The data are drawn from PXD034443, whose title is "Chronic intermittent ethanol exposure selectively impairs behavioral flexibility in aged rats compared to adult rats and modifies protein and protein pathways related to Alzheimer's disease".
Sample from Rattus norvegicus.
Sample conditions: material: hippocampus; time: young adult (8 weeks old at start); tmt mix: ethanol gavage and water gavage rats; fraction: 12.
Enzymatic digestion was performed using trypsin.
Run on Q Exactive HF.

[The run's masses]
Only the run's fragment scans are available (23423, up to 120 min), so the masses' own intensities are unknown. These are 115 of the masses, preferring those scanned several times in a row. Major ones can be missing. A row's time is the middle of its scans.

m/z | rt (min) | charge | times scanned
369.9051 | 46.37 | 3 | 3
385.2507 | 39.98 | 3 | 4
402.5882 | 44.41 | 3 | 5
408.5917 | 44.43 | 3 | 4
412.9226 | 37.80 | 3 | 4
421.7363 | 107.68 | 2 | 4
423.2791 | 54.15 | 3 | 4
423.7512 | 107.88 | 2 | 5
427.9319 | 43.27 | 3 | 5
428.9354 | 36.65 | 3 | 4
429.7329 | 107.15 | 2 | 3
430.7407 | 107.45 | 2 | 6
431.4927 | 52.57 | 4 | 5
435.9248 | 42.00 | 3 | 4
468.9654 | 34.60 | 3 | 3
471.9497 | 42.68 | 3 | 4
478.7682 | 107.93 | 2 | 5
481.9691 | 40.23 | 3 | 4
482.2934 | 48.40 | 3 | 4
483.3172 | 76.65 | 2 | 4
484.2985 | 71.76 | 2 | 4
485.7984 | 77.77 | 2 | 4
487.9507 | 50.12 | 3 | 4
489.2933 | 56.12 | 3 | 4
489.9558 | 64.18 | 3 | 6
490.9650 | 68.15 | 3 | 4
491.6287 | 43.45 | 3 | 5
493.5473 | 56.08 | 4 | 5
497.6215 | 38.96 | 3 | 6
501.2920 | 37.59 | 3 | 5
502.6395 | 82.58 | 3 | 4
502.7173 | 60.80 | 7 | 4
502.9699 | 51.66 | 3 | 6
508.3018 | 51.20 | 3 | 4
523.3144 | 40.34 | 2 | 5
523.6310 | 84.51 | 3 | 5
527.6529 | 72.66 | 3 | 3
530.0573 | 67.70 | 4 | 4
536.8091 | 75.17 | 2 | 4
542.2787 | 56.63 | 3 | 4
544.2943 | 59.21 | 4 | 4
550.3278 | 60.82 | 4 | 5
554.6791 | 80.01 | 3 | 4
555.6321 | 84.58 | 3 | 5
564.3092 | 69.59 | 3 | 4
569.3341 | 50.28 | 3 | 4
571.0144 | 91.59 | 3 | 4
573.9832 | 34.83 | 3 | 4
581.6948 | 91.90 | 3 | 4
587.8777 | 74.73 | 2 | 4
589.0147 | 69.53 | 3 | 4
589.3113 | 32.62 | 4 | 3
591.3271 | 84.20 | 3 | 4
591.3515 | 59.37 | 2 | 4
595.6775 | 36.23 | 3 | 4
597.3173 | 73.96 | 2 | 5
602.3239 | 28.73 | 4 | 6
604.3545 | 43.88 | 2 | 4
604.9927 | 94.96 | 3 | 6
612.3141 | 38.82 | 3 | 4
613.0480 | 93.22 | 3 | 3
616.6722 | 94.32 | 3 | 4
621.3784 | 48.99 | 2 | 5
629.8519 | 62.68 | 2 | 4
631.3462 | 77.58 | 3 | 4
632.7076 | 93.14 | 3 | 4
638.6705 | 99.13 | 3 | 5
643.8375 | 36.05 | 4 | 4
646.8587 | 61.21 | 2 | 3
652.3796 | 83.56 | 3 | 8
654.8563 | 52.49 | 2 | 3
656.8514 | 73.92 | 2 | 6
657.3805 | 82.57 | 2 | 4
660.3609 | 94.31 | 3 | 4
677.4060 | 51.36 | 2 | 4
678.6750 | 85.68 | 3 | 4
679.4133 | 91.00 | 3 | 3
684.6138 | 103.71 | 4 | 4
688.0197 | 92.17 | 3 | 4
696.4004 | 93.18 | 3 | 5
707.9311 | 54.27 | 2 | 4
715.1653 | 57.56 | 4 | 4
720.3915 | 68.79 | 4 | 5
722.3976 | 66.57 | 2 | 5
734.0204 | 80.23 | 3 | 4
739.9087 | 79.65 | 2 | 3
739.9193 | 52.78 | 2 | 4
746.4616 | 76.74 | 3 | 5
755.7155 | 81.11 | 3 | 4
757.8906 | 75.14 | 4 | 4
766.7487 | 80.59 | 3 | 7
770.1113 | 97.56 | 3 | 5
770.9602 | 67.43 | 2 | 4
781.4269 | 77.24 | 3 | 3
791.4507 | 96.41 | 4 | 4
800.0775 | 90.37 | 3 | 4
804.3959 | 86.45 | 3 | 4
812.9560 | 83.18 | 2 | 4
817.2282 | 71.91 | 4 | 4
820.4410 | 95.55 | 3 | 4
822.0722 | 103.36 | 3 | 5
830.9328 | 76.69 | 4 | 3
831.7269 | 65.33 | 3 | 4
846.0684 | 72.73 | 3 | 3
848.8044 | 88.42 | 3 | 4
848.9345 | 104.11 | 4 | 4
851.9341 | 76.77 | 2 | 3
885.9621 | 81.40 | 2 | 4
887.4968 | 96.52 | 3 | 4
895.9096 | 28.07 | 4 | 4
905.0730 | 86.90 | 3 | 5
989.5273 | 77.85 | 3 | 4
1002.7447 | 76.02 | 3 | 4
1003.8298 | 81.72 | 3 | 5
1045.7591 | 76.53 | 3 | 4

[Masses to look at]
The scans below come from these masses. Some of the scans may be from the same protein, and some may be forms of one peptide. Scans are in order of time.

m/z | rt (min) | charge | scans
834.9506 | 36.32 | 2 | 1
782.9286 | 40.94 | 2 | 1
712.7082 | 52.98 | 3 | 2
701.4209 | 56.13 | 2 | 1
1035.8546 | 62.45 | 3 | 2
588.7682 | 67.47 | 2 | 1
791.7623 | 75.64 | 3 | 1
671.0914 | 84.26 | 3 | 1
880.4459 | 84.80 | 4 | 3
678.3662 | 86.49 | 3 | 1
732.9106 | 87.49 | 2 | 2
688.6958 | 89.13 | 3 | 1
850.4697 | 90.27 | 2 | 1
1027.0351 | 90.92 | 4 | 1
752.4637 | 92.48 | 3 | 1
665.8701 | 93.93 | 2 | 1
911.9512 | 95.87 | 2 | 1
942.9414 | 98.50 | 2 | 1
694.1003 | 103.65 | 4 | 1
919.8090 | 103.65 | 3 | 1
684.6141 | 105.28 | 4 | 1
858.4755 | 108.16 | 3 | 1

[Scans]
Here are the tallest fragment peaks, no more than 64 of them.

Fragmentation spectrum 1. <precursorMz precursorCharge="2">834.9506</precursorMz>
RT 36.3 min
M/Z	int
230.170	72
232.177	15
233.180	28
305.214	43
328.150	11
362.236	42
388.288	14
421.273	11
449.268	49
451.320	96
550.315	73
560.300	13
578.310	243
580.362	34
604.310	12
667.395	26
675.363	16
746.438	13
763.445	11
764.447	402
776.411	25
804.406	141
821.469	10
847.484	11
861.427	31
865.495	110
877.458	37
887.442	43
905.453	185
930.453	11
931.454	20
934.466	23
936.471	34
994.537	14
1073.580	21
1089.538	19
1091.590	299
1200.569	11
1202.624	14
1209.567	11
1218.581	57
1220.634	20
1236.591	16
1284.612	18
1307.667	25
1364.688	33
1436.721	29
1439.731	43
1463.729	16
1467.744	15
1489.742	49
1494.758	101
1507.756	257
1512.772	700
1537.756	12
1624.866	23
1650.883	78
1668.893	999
Marked peaks:
451.320 y1 +K(tmtpro)
580.362 y2 +E
667.395 y3 +S
764.447 y4 +P
865.495 y5 +T
994.537 y6 +E
1091.590 y7 +P
1220.634 y8 +E
1307.667 y9 +S
362.236 b1 +(tmtpro)-G
449.268 b2 +S
578.310 b3 +E
675.363 b4 +P
804.406 b5 +E
905.453 b6 +T
1089.538 b8 +PS
1218.581 b9 +E
746.438 y4-H2O
847.484 y5-H2O
1073.580 y7-H2O
1202.624 y8-H2O
560.300 b3-H2O
887.442 b6-H2O
1200.569 b9-H2O
421.273 a2
550.315 a3
776.411 a5
877.458 a6
1668.893 precursor
328.150 int. PET
305.214 whole tag
Match: (tmtpro)-GSEPETPSEK(tmtpro)
How sure: 99%
Protein: SRC kinase signaling inhibitor 1 (Srcin1, Q9QXY2)

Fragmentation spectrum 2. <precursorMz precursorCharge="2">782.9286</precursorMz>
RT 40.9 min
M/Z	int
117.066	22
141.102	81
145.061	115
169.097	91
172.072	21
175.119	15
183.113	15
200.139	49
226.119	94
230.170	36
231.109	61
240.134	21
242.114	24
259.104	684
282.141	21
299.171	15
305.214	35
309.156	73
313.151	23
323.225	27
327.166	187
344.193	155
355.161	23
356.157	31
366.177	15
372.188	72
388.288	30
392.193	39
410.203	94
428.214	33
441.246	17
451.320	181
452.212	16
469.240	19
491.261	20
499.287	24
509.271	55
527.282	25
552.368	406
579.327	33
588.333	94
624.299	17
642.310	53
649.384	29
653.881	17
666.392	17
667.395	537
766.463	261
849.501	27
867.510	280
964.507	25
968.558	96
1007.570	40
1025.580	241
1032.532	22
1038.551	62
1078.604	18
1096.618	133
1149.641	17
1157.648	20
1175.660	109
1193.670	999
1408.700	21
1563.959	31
Marked peaks:
451.320 y1 +K(tmtpro)
552.368 y2 +T
667.395 y3 +D
766.463 y4 +V
867.510 y5 +T
968.558 y6 +T
1025.580 y7 +G
1096.618 y8 +A
1193.670 y9 +P
653.881 y10++ +I
145.061 b2 +SG
259.104 b3 +N
372.188 b4 +I
469.240 b5 +P
649.384 y3-H2O
849.501 y5-H2O
1007.570 y7-H2O
1078.604 y8-H2O
1175.660 y9-H2O
588.333 y9-H2O++
355.161 b4-NH3
452.212 b5-NH3
117.066 a2
231.109 a3
344.193 a4
441.246 a5
141.102 int. PA-CO
169.097 int. PA
172.072 int. GN
226.119 int. PAG
327.166 int. PAGT
428.214 int. PAGTT
527.282 int. PAGTTV
305.214 whole tag
Match: SGNIPAGTTVDTK(tmtpro)
How sure: 99%
Protein: Protein argonaute-2 (Ago2, Q9QZ81)

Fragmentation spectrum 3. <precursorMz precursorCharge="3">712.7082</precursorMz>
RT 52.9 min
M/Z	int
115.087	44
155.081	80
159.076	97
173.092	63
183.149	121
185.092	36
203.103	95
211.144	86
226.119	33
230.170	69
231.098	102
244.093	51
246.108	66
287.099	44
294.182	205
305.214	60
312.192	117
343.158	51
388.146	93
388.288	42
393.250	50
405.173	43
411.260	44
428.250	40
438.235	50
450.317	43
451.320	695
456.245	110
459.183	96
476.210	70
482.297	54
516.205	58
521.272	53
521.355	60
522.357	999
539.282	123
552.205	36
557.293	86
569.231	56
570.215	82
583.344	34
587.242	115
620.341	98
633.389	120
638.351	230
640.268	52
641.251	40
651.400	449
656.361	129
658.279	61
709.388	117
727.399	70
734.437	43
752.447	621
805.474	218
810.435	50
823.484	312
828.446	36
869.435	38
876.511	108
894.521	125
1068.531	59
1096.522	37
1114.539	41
Marked peaks:
451.320 y1 +K(tmtpro)
522.357 y2 +A
651.400 y3 +E
752.447 y4 +T
823.484 y5 +A
894.521 y6 +A
159.076 b2 +TG
246.108 b3 +S
343.158 b4 +P
456.245 b5 +L
557.293 b6 +T
656.361 b7 +V
727.399 b8 +A
828.446 b9 +T
1114.539 b12 +GND
633.389 y3-H2O
734.437 y4-H2O
805.474 y5-H2O
876.511 y6-H2O
438.235 b5-H2O
539.282 b6-H2O
638.351 b7-H2O
709.388 b8-H2O
810.435 b9-H2O
1096.522 b12-H2O
428.250 a5
155.081 int. AT-H2O
173.092 int. AT
183.149 int. PL-CO
185.092 int. SP
203.103 int. TE-CO
211.144 int. PL
231.098 int. TE
244.093 int. DQ
287.099 int. GND
294.182 int. PLT-H2O
312.192 int. PLT
388.146 int. TGND
411.260 int. PLTV
482.297 int. PLTVA
583.344 int. PLTVAT
305.214 whole tag
Match: TGSPLTVATGNDQAATEAK(tmtpro)
How sure: 99%
Protein: SH3-containing GRB2-like protein 3-interacting protein 1 (Sgip1, P0DJJ3)

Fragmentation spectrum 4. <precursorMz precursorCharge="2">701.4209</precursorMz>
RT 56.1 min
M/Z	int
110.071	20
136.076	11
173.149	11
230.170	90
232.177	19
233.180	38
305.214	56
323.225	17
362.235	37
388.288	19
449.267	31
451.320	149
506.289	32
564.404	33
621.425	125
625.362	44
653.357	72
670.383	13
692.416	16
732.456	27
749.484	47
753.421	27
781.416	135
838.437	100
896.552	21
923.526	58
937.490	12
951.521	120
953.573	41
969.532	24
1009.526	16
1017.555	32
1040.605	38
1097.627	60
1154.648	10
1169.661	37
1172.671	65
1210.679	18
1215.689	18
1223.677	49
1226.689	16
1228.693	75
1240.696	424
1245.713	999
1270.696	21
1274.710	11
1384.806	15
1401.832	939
Marked peaks:
451.320 y1 +K(tmtpro)
564.404 y2 +L
621.425 y3 +G
749.484 y4 +Q
896.552 y5 +F
953.573 y6 +G
1040.605 y7 +S
362.235 b1 +(tmtpro)-G
449.267 b2 +S
506.289 b3 +G
653.357 b4 +F
781.416 b5 +Q
838.437 b6 +G
951.521 b7 +L
732.456 y4-NH3
625.362 a4
753.421 a5
923.526 a7
692.416 precursor-H2O++
1401.832 precursor
305.214 whole tag
Match: (tmtpro)-GSGFQGLK(tmtpro)
How sure: 99%
Protein: Inactive dipeptidyl peptidase 10 (Dpp10, Q6Q629)

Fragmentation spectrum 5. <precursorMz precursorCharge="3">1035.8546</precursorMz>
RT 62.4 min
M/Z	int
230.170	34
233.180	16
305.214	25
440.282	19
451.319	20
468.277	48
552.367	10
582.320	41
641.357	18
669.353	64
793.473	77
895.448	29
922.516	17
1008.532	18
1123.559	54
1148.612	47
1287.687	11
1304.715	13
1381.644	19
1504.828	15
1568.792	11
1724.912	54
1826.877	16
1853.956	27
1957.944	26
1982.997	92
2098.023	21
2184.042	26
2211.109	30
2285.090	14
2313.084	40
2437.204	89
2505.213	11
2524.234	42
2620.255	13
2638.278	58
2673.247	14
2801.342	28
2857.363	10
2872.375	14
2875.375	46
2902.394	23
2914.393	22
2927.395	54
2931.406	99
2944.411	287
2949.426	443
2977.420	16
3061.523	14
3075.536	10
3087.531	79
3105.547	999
Marked peaks:
451.319 y1 +K(tmtpro)
552.367 y2 +T
793.473 y5 +PGS
922.516 y6 +E
1148.612 y8 +PE
1304.715 y9 +R
1504.828 y11 +SI
1724.912 y13 +GY
1853.956 y14 +E
1982.997 y15 +E
2098.023 y16 +D
2211.109 y17 +L
2437.204 y19 +PE
2524.234 y20 +S
2638.278 y21 +N
468.277 b1 +(tmtpro)-Y
582.320 b2 +N
669.353 b3 +S
895.448 b5 +PE
1008.532 b6 +L
1123.559 b7 +D
1381.644 b9 +EE
1957.944 b14
2184.042 b16 +PE
2313.084 b17 +E
1287.687 y9-NH3
2620.255 y21-H2O
440.282 a1
641.357 a3
2285.090 a17
3105.547 precursor
305.214 whole tag
Match: (tmtpro)-YNSPELDEEGYSIRPEEPGSTK(tmtpro)
How sure: 99%
Protein: SH3-containing GRB2-like protein 3-interacting protein 1 (Sgip1, P0DJJ3)

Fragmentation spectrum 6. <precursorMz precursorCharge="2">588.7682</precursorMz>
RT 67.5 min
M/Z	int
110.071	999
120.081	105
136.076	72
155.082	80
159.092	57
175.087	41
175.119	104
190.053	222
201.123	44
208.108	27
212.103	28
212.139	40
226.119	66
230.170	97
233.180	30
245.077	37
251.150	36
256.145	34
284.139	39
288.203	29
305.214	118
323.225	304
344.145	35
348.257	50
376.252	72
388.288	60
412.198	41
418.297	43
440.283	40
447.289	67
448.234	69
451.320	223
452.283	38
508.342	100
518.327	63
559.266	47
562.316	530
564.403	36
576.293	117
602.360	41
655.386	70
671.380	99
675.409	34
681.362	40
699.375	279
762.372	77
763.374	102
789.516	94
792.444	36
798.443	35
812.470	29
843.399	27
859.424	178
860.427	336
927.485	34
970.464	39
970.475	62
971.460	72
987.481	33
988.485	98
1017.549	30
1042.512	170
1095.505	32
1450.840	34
Marked peaks:
175.119 y1 +R
288.203 y2 +L
448.234 y3 +C(cam)
576.293 y4 +Q
762.372 y5 +W
859.424 y6 +P
987.481 y7 +Q
190.053 b1 +(ac)-M(ox)
559.266 y4-NH3
970.464 y7-NH3
159.092 imm(W)
Match: (ac)-M(ox)QPWQC(cam)LR
How sure: 99%
Protein: SRC kinase signaling inhibitor 1 (Srcin1, Q9QXY2)

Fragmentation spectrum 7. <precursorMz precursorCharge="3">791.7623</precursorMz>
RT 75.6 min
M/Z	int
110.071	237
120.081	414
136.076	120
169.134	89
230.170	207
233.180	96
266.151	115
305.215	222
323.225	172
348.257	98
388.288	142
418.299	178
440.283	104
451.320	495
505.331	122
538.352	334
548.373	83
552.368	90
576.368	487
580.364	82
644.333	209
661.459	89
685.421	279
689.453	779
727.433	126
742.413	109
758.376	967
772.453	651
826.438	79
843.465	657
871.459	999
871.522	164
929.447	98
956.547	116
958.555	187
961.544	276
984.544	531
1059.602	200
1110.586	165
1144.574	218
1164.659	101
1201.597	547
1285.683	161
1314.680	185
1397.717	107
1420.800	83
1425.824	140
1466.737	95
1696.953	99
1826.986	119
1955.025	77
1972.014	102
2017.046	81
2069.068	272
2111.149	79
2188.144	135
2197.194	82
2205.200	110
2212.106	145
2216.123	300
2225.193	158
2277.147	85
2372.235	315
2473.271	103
Marked peaks:
451.320 y1 +K(tmtpro)
538.352 y2 +S
685.421 y3 +F
772.453 y4 +S
871.522 y5 +V
958.555 y6 +S
1059.602 y7 +T
644.333 b3 +(tmtpro)-SHD
758.376 b4 +N
871.459 b5 +I
984.544 b6 +I
1144.574 b7 +C(cam)
1201.597 b8 +G
1314.680 b9 +I
1397.717 b10-H2O
843.465 a5
956.547 a6
110.071 imm(H)
120.081 imm(F)
305.215 whole tag
Match: (tmtpro)-SHDNIIC(cam)GITSVSFSK(tmtpro)
How sure: 99%
Protein: Guanine nucleotide-binding protein G(I)/G(S)/G(T) subunit beta-1 (Gnb1, P54311)

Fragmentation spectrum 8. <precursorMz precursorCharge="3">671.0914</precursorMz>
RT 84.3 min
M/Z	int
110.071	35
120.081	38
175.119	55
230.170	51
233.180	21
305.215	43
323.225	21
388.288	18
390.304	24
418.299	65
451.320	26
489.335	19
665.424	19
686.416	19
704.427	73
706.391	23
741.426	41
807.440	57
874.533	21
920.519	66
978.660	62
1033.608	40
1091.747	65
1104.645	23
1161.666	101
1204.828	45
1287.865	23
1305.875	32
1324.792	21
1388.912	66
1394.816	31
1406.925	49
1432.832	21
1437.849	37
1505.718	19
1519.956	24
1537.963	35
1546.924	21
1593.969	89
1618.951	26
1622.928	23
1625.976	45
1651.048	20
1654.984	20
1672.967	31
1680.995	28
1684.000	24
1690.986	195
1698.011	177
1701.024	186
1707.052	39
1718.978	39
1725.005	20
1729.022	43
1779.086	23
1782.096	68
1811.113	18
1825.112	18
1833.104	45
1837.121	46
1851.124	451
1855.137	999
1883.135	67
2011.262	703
Marked peaks:
175.119 y1 +R
706.391 y6
807.440 y7 +T
920.519 y8 +L
1033.608 y9 +I
1104.645 y10 +A
1161.666 y11 +G
1593.969 y12 +K(tmtpro)
418.299 b1 +(tmtpro)-L
978.660 b4 +K(tmtpro)GA
1091.747 b5 +I
1204.828 b6 +L
1305.875 b7 +T
1406.925 b8 +T
1537.963 b9 +M
1651.048 b10 +L
1287.865 b7-H2O
1388.912 b8-H2O
1519.956 b9-H2O
390.304 a1
2011.262 precursor
305.215 whole tag
Match: (tmtpro)-LK(tmtpro)GAILTTMLVSR
How sure: 99%
Protein: Calcium/calmodulin-dependent protein kinase type II subunit gamma (Camk2g, P11730)

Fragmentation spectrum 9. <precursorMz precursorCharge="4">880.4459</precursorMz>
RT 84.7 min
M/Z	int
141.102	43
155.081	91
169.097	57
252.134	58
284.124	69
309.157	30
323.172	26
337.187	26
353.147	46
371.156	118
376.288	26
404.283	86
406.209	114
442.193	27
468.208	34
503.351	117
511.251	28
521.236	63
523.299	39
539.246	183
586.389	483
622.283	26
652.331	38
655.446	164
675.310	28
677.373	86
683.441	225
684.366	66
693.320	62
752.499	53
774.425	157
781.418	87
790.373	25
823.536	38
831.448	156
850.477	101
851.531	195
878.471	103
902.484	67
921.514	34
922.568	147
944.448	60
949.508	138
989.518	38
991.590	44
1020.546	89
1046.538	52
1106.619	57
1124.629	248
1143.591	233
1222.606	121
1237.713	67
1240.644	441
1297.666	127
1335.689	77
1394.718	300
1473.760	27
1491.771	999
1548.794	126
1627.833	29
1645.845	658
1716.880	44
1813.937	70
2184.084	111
Marked peaks:
523.299 y5
677.373 y7 +PG
774.425 y8 +P
831.448 y9 +G
902.484 y10 +A
989.518 y11 +S
1046.538 y12 +G
1143.591 y13 +P
1240.644 y14 +P
1297.666 y15 +G
1394.718 y16 +P
1491.771 y17 +P
1548.794 y18 +G
1645.845 y19 +P
1716.880 y20 +A
1813.937 y21 +P
2184.084 y25
404.283 b1 +(tmtpro)-V
503.351 b2 +V
684.366 b3 +T(ph)
781.418 b4 +P
878.471 b5 +P
949.508 b6 +A
1020.546 b7 +A
1222.606 b9 +SD
1335.689 b10 +I
1473.760 y17-H2O
1627.833 y19-H2O
586.389 b3-H3PO4
683.441 b4-H3PO4
851.531 b6-H3PO4
922.568 b7-H3PO4
1124.629 b9-H3PO4
1237.713 b10-H3PO4
376.288 a1
850.477 a5
921.514 a6
141.102 int. PA-CO
155.081 int. PG
169.097 int. PA
252.134 int. PGP
284.124 int. PAD
309.157 int. GPPG
323.172 int. PAPG
337.187 int. PPAA
371.156 int. PADS
406.209 int. PGPPG
442.193 int. PAASD
468.208 int. PADSP
539.246 int. PPAASD
Match: (tmtpro)-VVT(ph)PPAASDIPADSPAPGPPGPPGSAGPPGPPGPR
How sure: 99%
Protein: SH3-containing GRB2-like protein 3-interacting protein 1 (Sgip1, P0DJJ3)

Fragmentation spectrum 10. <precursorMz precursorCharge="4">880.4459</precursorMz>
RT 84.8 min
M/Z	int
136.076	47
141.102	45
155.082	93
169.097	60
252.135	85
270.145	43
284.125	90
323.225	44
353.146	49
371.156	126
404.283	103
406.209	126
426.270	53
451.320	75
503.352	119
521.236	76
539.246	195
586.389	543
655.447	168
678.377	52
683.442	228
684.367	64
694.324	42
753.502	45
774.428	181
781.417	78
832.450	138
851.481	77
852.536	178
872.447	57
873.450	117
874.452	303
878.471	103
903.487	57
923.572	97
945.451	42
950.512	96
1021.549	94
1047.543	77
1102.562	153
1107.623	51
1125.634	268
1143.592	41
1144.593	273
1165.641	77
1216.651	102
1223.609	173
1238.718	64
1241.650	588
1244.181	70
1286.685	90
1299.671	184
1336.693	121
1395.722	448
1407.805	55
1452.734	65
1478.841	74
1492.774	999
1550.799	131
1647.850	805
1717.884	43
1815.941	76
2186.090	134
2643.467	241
Same precursor as scan 9 and at about the same time. Recurring here: that scan's b1, b2, b3, b4, b5, y8 and y13.
Marked peaks:
774.428 y8
1143.592 y13
404.283 b1 +(tmtpro)-V
503.352 b2 +V
684.367 b3 +T(ph)
781.417 b4 +P
878.471 b5 +P
1223.609 y14-NH3
586.389 b3-H3PO4
683.442 b4-H3PO4
Match: (tmtpro)-VVT(ph)PPAASDIPADSPAPGPPGPPGSAGPPGPPGPR
How sure: 60%
Other possibilities: other (40%)
Protein: SH3-containing GRB2-like protein 3-interacting protein 1 (Sgip1, P0DJJ3), if the peptide is right

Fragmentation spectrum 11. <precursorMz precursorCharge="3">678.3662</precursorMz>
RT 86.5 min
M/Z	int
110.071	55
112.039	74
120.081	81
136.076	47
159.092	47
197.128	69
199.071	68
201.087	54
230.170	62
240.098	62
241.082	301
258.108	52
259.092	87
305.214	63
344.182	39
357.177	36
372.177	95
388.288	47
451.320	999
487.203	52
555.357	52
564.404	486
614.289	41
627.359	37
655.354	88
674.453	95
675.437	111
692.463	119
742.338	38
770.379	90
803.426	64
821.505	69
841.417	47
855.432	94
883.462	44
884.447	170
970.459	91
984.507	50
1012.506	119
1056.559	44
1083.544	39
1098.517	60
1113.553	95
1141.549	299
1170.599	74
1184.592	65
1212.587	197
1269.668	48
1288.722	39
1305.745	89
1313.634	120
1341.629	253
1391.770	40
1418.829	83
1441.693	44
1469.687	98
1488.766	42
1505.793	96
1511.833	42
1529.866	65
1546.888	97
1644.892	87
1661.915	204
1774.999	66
Marked peaks:
451.320 y1 +K(tmtpro)
564.404 y2 +L
692.463 y3 +Q
821.505 y4 +E
1305.745 y8
1418.829 y9 +L
1546.888 y10 +Q
1661.915 y11 +D
1774.999 y12 +L
259.092 b2 +(ac)-SE
372.177 b3 +L
487.203 b4 +D
884.447 b7 +QLR
1012.506 b8 +Q
1141.549 b9 +E
1212.587 b10 +A
1341.629 b11 +E
1469.687 b12 +Q
674.453 y3-H2O
675.437 y3-NH3
1288.722 y8-NH3
1529.866 y10-NH3
1644.892 y11-NH3
241.082 b2-H2O
344.182 a3
984.507 a8
1113.553 a9
1184.592 a10
1313.634 a11
1441.693 a12
201.087 int. EA
240.098 int. QE-H2O
258.108 int. QE
357.177 int. LDQ
305.214 whole tag
Match: (ac)-SELDQLRQEAEQLK(tmtpro)
How sure: 99%
Protein: Guanine nucleotide-binding protein G(I)/G(S)/G(T) subunit beta-1 (Gnb1, P54311)

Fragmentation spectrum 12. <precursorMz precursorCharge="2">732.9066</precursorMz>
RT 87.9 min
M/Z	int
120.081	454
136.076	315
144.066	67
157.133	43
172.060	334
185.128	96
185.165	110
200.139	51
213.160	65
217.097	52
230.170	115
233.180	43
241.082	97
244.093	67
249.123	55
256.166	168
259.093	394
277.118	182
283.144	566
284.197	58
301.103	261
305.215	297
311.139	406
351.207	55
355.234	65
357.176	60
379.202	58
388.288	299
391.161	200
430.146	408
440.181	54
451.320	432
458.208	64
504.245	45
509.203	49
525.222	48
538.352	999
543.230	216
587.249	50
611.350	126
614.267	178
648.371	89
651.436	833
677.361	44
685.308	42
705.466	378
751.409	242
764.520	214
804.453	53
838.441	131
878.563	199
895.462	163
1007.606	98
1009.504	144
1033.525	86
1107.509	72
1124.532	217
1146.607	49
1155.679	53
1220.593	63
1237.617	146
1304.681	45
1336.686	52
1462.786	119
Marked peaks:
451.320 y1 +K(tmtpro)
538.352 y2 +S
651.436 y3 +L
764.520 y4 +L
878.563 y5 +N
1007.606 y6 +E
311.139 b2 +FY
458.208 b3 +F
587.249 b4 +E
283.144 a2
244.093 int. EN
249.123 int. FE-CO
277.118 int. FE
357.176 int. ENL
391.161 int. FEN
440.181 int. YFE
504.245 int. FENL
120.081 imm(F)
136.076 imm(Y)
305.215 whole tag
Match: FYFENLLSK(tmtpro)
How sure: 99%
Protein: Calcium/calmodulin-dependent protein kinase type II subunit gamma (Camk2g, P11730)

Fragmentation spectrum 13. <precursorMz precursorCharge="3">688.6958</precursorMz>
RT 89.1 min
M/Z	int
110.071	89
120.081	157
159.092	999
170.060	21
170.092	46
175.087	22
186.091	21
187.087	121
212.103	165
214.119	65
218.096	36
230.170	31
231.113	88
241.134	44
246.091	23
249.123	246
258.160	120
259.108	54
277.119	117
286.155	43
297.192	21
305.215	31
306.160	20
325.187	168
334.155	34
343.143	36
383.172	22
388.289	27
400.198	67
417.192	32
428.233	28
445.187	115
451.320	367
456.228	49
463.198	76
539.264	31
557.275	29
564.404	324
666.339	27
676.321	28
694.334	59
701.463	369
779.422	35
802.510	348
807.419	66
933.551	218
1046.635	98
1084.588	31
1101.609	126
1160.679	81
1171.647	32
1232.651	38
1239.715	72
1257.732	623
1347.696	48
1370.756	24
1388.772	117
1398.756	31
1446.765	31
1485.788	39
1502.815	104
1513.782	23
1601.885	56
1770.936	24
Marked peaks:
451.320 y1 +K(tmtpro)
564.404 y2 +L
701.463 y3 +H
802.510 y4 +T
933.551 y5 +M
1046.635 y6 +L
1160.679 y7 +N
1257.732 y8 +P
1388.772 y9 +M
1502.815 y10 +N
1601.885 y11 +V
277.119 b2 +EF
463.198 b3 +W
1239.715 y8-H2O
1370.756 y9-H2O
1485.788 y10-NH3
1770.936 y12-NH3
259.108 b2-H2O
445.187 b3-H2O
249.123 a2
212.103 int. PN
214.119 int. VN
218.096 int. NM-CO
246.091 int. NM
258.160 int. WV-CO
286.155 int. WV
306.160 int. FW-CO
325.187 int. PNL
334.155 int. FW
343.143 int. NMP
400.198 int. WVN
456.228 int. MPNL
557.275 int. PNLMT
694.334 int. PNLMTH
110.071 imm(H)
120.081 imm(F)
159.092 imm(W)
305.215 whole tag
Match: EFWVNMPNLMTHLK(tmtpro)
How sure: 99%
Protein: SH3-containing GRB2-like protein 3-interacting protein 1 (Sgip1, P0DJJ3)

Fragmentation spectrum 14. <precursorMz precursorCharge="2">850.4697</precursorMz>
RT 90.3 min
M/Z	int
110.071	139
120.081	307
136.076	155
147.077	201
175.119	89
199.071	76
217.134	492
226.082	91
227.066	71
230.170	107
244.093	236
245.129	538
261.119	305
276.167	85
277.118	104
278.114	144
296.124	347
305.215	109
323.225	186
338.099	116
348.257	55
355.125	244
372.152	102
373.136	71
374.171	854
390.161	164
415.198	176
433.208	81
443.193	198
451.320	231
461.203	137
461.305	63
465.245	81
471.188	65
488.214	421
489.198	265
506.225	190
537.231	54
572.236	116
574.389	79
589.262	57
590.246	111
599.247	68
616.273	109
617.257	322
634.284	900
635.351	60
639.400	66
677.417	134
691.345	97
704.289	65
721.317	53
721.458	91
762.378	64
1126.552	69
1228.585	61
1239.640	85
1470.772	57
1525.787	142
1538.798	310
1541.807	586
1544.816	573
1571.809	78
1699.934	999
Marked peaks:
175.119 y1 +R
276.167 y2 +T
1126.552 y9
1239.640 y10 +L
461.305 b2 +(tmtpro)-GV
574.389 b3 +L
721.458 b4 +F
721.317 y6-NH3
1699.934 precursor
120.081 imm(F)
305.215 whole tag
Match: (tmtpro)-GVLFLQFGEETR
How sure: 60%
Other possibilities: other (40%)
Protein: SRC kinase signaling inhibitor 1 (Srcin1, Q9QXY2), if the peptide is right

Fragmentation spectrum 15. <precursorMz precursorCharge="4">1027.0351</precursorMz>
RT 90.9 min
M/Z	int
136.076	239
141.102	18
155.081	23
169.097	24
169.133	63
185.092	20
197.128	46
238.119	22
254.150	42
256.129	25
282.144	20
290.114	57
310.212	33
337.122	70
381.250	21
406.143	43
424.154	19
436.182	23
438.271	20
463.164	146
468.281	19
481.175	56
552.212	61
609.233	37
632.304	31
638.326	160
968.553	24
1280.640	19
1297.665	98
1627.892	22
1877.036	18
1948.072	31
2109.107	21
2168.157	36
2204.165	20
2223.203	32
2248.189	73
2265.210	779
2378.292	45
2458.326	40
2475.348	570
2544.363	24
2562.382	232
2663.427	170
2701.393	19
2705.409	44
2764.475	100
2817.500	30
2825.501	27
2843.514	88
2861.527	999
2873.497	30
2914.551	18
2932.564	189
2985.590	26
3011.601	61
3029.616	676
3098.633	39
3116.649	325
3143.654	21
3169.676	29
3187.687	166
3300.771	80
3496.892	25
Marked peaks:
638.326 y6
1297.665 y12
1877.036 y14 +FK(tmtpro)
1948.072 y15 +A
2168.157 y17 +GY
2265.210 y18 +P
2378.292 y19 +I
2475.348 y20 +P
2562.382 y21 +S
2663.427 y22 +T
2764.475 y23 +T
2861.527 y24 +P
2932.564 y25 +A
3029.616 y26 +P
3116.649 y27 +S
3187.687 y28 +A
3300.771 y29 +L
3496.892 y31 +PV
337.122 b2 +(ac)-MY
424.154 b3 +S
481.175 b4 +G
552.212 b5 +A
609.233 b6 +G
1280.640 y12-NH3
2248.189 y18-NH3
2458.326 y20-NH3
2544.363 y21-H2O
2843.514 y24-H2O
2914.551 y25-H2O
3011.601 y26-H2O
3098.633 y27-H2O
3169.676 y28-H2O
406.143 b3-H2O
463.164 b4-H2O
141.102 int. PA-CO
155.081 int. GP
169.097 int. PA
169.133 int. PV-CO
185.092 int. SP
197.128 int. PV
238.119 int. ASP-H2O
254.150 int. GPV
256.129 int. ASP
310.212 int. PVL
381.250 int. PVLA
468.281 int. PVLAS
968.553 int. PGYAFK(tmtpro)
136.076 imm(Y)
Match: (ac)-MYSGAGPVLASPAPTTSPIPGYAFK(tmtpro)PPPRPDFGTTGR
How sure: 99%
Protein: Protein argonaute-2 (Ago2, Q9QZ81)

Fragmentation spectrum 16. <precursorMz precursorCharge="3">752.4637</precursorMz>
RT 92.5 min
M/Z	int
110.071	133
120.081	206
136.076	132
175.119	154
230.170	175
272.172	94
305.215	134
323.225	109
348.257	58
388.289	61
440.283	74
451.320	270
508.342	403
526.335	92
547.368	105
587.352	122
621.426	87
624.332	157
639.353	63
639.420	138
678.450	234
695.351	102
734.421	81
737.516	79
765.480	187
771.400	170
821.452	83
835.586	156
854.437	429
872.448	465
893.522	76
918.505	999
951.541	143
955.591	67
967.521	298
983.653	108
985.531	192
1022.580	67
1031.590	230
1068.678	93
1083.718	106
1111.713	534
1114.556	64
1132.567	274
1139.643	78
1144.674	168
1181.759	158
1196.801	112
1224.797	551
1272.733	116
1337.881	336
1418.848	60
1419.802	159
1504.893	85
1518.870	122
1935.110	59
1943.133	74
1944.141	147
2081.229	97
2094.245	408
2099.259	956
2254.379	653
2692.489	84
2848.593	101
Marked peaks:
175.119 y1 +R
587.352 y5
734.421 y6 +F
821.452 y7 +S
918.505 y8 +P
1031.590 y9 +L
1144.674 y10 +L
1272.733 y11 +Q
1419.802 y12 +F
1518.870 y13 +V
737.516 b1 +(tmtpro)-K(tmtpro)
983.653 b3 +VF
1111.713 b4 +Q
1224.797 b5 +L
1337.881 b6 +L
1083.718 a4
1196.801 a5
120.081 imm(F)
305.215 whole tag
Match: (tmtpro)-K(tmtpro)VFQLLPSFPTLTR
How sure: 99%
Protein: Kinase suppressor of ras 1 (Ksr1, A0A8I6AAT0)

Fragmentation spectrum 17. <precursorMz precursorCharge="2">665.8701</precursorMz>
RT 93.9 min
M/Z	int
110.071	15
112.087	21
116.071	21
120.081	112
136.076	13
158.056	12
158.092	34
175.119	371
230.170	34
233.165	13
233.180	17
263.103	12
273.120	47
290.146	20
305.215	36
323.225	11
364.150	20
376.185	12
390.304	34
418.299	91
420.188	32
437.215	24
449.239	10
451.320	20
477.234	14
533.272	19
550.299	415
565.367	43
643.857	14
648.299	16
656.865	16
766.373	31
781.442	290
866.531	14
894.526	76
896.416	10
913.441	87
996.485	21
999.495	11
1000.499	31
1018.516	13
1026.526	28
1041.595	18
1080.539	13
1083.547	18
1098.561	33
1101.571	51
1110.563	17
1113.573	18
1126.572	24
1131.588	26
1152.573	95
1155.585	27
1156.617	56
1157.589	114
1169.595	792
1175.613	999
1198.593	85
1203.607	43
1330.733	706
Marked peaks:
175.119 y1 +R
290.146 y2 +D
437.215 y3 +F
550.299 y4 +L
766.373 y6 +TD
913.441 y7 +F
418.299 b1 +(tmtpro)-L
565.367 b2 +F
781.442 b4 +TD
894.526 b5 +L
1041.595 b6 +F
1156.617 b7 +D
158.092 y1-NH3
273.120 y2-NH3
420.188 y3-NH3
533.272 y4-NH3
648.299 y5-NH3
896.416 y7-NH3
390.304 a1
866.531 a5
656.865 precursor-H2O++
1330.733 precursor
364.150 int. FTD
376.185 int. DLF
477.234 int. FTDL
112.087 imm(R-NH3)
120.081 imm(F)
305.215 whole tag
Match: (tmtpro)-LFTDLFDR
How sure: 99%
Protein: Casein kinase I isoform gamma-2 (Csnk1g2, Q62762) (or a close relative)

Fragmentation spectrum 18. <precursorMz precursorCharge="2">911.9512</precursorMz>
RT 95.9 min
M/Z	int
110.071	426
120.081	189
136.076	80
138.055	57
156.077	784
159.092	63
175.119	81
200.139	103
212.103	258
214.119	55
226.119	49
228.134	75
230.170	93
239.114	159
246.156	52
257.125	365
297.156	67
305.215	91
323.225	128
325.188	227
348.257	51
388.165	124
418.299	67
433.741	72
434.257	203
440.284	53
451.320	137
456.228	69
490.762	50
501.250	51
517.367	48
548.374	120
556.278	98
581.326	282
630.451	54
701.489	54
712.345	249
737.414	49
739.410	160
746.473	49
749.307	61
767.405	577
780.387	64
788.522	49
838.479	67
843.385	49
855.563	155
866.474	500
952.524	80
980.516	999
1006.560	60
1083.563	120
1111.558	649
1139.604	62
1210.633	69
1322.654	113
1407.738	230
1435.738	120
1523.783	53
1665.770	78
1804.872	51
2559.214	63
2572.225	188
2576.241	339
Marked peaks:
156.077 y1 +H
257.125 y2 +T
388.165 y3 +M
501.250 y4 +L
712.345 y6 +PN
843.385 y7 +M
434.257 b1 +(tmtpro)-E
581.326 b2 +F
767.405 b3 +W
866.474 b4 +V
980.516 b5 +N
1111.558 b6 +M
1322.654 b8 +PN
1435.738 b9 +L
239.114 y2-H2O
739.410 a3
838.479 a4
952.524 a5
1083.563 a6
1407.738 a9
200.139 int. NL-CO
212.103 int. PN
214.119 int. VN
228.134 int. NL
325.188 int. PNL
456.228 int. MPNL
110.071 imm(H)
120.081 imm(F)
159.092 imm(W)
305.215 whole tag
Match: (tmtpro)-EFWVNMPNLMTH
How sure: 99%
Protein: SH3-containing GRB2-like protein 3-interacting protein 1 (Sgip1, P0DJJ3)

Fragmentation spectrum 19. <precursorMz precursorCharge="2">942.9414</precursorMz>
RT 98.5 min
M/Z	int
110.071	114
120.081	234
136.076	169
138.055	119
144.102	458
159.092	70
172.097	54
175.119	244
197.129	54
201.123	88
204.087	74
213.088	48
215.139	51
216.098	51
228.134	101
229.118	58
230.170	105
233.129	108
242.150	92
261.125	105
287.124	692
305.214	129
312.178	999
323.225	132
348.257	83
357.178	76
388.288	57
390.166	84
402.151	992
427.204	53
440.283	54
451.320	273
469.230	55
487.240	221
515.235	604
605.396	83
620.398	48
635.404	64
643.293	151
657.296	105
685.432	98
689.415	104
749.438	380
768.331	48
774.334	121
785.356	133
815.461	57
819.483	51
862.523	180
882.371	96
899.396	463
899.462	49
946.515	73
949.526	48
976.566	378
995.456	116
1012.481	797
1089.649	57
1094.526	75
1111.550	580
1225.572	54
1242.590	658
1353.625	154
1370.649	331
Marked peaks: nothing assigned
Match: no confident match

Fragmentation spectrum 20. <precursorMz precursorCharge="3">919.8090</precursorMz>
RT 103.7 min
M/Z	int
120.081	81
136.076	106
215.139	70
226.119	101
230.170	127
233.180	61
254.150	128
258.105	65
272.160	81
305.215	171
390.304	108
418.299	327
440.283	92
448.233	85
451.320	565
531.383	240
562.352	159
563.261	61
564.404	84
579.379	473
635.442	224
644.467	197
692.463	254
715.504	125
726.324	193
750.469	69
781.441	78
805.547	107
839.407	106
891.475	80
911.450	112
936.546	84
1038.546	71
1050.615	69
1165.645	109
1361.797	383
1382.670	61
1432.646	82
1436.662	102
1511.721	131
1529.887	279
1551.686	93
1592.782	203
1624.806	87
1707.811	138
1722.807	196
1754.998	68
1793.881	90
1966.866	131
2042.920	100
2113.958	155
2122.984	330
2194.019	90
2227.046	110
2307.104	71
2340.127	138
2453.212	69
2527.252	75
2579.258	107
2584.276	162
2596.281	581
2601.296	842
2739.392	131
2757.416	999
Marked peaks: nothing assigned
Match: not identified

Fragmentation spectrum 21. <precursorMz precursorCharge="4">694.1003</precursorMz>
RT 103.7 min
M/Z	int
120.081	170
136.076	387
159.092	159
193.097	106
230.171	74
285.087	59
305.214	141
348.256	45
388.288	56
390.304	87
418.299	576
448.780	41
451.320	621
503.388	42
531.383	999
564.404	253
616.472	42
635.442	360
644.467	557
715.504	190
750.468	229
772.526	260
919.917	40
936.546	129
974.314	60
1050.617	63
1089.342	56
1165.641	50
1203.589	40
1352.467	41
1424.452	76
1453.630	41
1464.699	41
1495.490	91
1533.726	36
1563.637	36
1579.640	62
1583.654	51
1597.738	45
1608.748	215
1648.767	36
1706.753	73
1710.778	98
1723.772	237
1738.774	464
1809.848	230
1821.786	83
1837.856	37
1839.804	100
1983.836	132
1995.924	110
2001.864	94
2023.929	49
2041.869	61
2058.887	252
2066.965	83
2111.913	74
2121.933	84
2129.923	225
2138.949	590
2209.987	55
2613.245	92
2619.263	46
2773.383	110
Marked peaks:
451.320 y1 +K(tmtpro)
564.404 y2 +L
635.442 y3 +A
750.468 y4 +D
936.546 y5 +W
1723.772 y11
2001.864 y13 +YD
2058.887 y14 +G
2129.923 y15 +A
418.299 b1 +(tmtpro)-L
531.383 b2 +L
644.467 b3 +L
715.504 b4 +A
772.526 b5 +G
1050.617 b7 +YD
1203.589 b8 +D(ca)
1464.699 b10 +FN
1738.774 b12 +C(cam)N
1837.856 b13 +V
2023.929 b14 +W
2138.949 b15 +D
2209.987 b16 +A
1706.753 y11-NH3
1821.786 y12-NH3
2041.869 y14-NH3
2111.913 y15-H2O
2121.933 b15-NH3
390.304 a1
503.388 a2
616.472 a3
1710.778 a12
1809.848 a13
1995.924 a14
2773.383 precursor
120.081 imm(F)
136.076 imm(Y)
159.092 imm(W)
305.214 whole tag
Match: (tmtpro)-LLLAGYDDFNC(cam)NVWDALK(tmtpro), carrying a calcium ion in place of two protons (+37.947 Da) at an undetermined site
How sure: 90%
Protein: Guanine nucleotide-binding protein G(I)/G(S)/G(T) subunit beta-1 (Gnb1, P54311)

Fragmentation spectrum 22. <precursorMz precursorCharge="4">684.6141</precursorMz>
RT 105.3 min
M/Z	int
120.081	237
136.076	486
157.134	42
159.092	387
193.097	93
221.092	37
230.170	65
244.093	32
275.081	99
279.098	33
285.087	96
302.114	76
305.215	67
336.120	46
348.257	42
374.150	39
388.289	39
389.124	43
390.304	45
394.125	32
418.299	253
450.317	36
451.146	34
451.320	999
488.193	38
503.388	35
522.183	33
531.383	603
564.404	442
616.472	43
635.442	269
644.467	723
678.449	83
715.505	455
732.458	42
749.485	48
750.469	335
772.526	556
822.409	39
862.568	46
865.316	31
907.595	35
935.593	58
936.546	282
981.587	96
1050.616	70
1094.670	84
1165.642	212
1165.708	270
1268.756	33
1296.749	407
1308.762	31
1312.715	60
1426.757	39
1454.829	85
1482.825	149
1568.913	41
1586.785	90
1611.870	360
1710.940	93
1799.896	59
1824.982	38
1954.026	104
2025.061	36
Compared with scan 21, the neutral mass is about 37.94 Da lighter. Shared peaks include scan 21's b4, b5, b7, y1, y2, y3, y4 and y5. Shifted by that mass: scan 21's b8 to 1165.642, b10 to 1426.757, b13 to 1799.896.
Marked peaks:
451.320 y1 +K(tmtpro)
564.404 y2 +L
635.442 y3 +A
750.469 y4 +D
936.546 y5 +W
418.299 b1 +(tmtpro)-L
531.383 b2 +L
644.467 b3 +L
715.505 b4 +A
772.526 b5 +G
935.593 b6 +Y
1050.616 b7 +D
1165.642 b8 +D
1312.715 b9 +F
1426.757 b10 +N
1586.785 b11 +C(cam)
1799.896 b13 +NV
732.458 y4-H2O
390.304 a1
503.388 a2
616.472 a3
907.595 a6
193.097 int. GY-CO
221.092 int. GY
275.081 int. NC(cam)
279.098 int. YD
302.114 int. WD
336.120 int. GYD
374.150 int. C(cam)NV
389.124 int. NC(cam)N
394.125 int. YDD
451.146 int. GYDD
488.193 int. NC(cam)NV
120.081 imm(F)
136.076 imm(Y)
159.092 imm(W)
305.215 whole tag
Match: (tmtpro)-LLLAGYDDFNC(cam)NVWDALK(tmtpro)
How sure: 99%
Protein: Guanine nucleotide-binding protein G(I)/G(S)/G(T) subunit beta-1 (Gnb1, P54311)

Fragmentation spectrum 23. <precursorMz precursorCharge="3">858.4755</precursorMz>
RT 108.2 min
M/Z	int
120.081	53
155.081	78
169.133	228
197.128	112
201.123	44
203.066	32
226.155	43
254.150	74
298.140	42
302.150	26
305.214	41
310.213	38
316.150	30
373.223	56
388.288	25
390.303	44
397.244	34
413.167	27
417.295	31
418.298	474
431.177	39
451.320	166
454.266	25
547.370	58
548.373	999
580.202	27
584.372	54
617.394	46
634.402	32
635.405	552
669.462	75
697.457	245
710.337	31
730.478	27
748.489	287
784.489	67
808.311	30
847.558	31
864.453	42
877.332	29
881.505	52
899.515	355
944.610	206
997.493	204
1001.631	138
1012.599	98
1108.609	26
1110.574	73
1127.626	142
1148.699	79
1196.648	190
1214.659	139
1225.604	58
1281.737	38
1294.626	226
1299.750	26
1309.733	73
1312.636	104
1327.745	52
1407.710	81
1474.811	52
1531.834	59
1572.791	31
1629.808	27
Marked peaks:
451.320 y1 +K(tmtpro)
548.373 y2 +P
635.405 y3 +S
748.489 y4 +L
847.558 y5 +V
944.610 y6 +P
1001.631 y7 +G
1148.699 y8 +F
418.298 b1 +(tmtpro)-L
997.493 b6
1110.574 b7 +L
1225.604 b8 +D
1312.636 b9 +S
1572.791 b11 +IF
1629.808 b12 +G
617.394 y3-H2O
730.478 y4-H2O
584.372 b3-H3PO4
697.457 b4-H3PO4
784.489 b5-H3PO4
864.453 b5-H2O
899.515 b6-H3PO4
1012.599 b7-H3PO4
1127.626 b8-H3PO4
1214.659 b9-H3PO4
1294.626 b9-H2O
1327.745 b10-H3PO4
1407.710 b10-H2O
1474.811 b11-H3PO4
1531.834 b12-H3PO4
390.303 a1
155.081 int. GP
169.133 int. PV-CO
197.128 int. PV
201.123 int. IS
203.066 int. SD
254.150 int. GPV
298.140 int. ISD-H2O
302.150 int. FGP
310.213 int. PVL
316.150 int. ISD
397.244 int. PVLS
431.177 int. SDLD
580.202 int. PS(ph)ISD
120.081 imm(F)
305.214 whole tag
Match: (tmtpro)-LPS(ph)ISDLDSIFGPVLSPK(tmtpro)
How sure: 95%
Protein: SH3-containing GRB2-like protein 3-interacting protein 1 (Sgip1, P0DJJ3)

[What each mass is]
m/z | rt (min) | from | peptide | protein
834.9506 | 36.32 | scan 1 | (tmtpro)-GSEPETPSEK(tmtpro) | Srcin1
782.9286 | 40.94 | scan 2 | SGNIPAGTTVDTK(tmtpro) | Ago2
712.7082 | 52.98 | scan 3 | TGSPLTVATGNDQAATEAK(tmtpro) | Sgip1
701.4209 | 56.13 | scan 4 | (tmtpro)-GSGFQGLK(tmtpro) | Dpp10
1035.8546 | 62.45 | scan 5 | (tmtpro)-YNSPELDEEGYSIRPEEPGSTK(tmtpro) | Sgip1
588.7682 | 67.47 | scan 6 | (ac)-M(ox)QPWQC(cam)LR | Srcin1
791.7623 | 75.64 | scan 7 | (tmtpro)-SHDNIIC(cam)GITSVSFSK(tmtpro) | Gnb1
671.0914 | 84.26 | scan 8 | (tmtpro)-LK(tmtpro)GAILTTMLVSR | Camk2g
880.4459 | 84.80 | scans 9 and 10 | (tmtpro)-VVT(ph)PPAASDIPADSPAPGPPGPPGSAGPPGPPGPR | Sgip1
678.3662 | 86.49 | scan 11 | (ac)-SELDQLRQEAEQLK(tmtpro) | Gnb1
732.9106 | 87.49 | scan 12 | FYFENLLSK(tmtpro) | Camk2g
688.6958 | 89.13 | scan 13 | EFWVNMPNLMTHLK(tmtpro) | Sgip1
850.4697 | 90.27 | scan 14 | (tmtpro)-GVLFLQFGEETR (uncertain) | Srcin1, if the peptide is right
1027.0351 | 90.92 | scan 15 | (ac)-MYSGAGPVLASPAPTTSPIPGYAFK(tmtpro)PPPRPDFGTTGR | Ago2
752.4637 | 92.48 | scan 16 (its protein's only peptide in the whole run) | (tmtpro)-K(tmtpro)VFQLLPSFPTLTR | Ksr1 (rests on one peptide)
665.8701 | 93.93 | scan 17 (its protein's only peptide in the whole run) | (tmtpro)-LFTDLFDR | Csnk1g2 (or a close relative) (rests on one peptide)
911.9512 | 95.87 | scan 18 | (tmtpro)-EFWVNMPNLMTH | Sgip1
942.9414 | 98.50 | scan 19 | no label | -
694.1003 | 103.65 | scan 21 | (tmtpro)-LLLAGYDDFNC(cam)NVWDALK(tmtpro) with a calcium ion in place of two protons (+37.947 Da); the site is not settled | Gnb1
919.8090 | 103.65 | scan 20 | no label | -
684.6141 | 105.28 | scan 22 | (tmtpro)-LLLAGYDDFNC(cam)NVWDALK(tmtpro) | Gnb1
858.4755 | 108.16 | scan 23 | (tmtpro)-LPS(ph)ISDLDSIFGPVLSPK(tmtpro) | Sgip1

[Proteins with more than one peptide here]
- Scans 1 and 6: 2 peptides of SRC kinase signaling inhibitor 1 (Srcin1, Q9QXY2). These scans cover residues 1-8 and 624-633 of its 1197 residues. Scan 14 may belong here too.
- Scans 2 and 15: 2 peptides of Protein argonaute-2 (Ago2, Q9QZ81). These scans cover residues 1-37 and 728-740 of its 860 residues.
- Scans 3, 5, 9, 13, 18 and 23: 6 peptides of SH3-containing GRB2-like protein 3-interacting protein 1 (Sgip1, P0DJJ3). These scans cover residues 76-97, 263-281, 285-302, 333-367 and 643-656 of its 827 residues. Scan 10 may belong here too.
- Scans 7, 11, 21 and 22: 3 peptides of Guanine nucleotide-binding protein G(I)/G(S)/G(T) subunit beta-1 (Gnb1, P54311). These scans cover residues 2-15, 265-280 and 284-301 of its 340 residues.
- Scans 8 and 12: 2 peptides of Calcium/calmodulin-dependent protein kinase type II subunit gamma (Camk2g, P11730). These scans cover residues 300-312 and 446-454 of its 527 residues.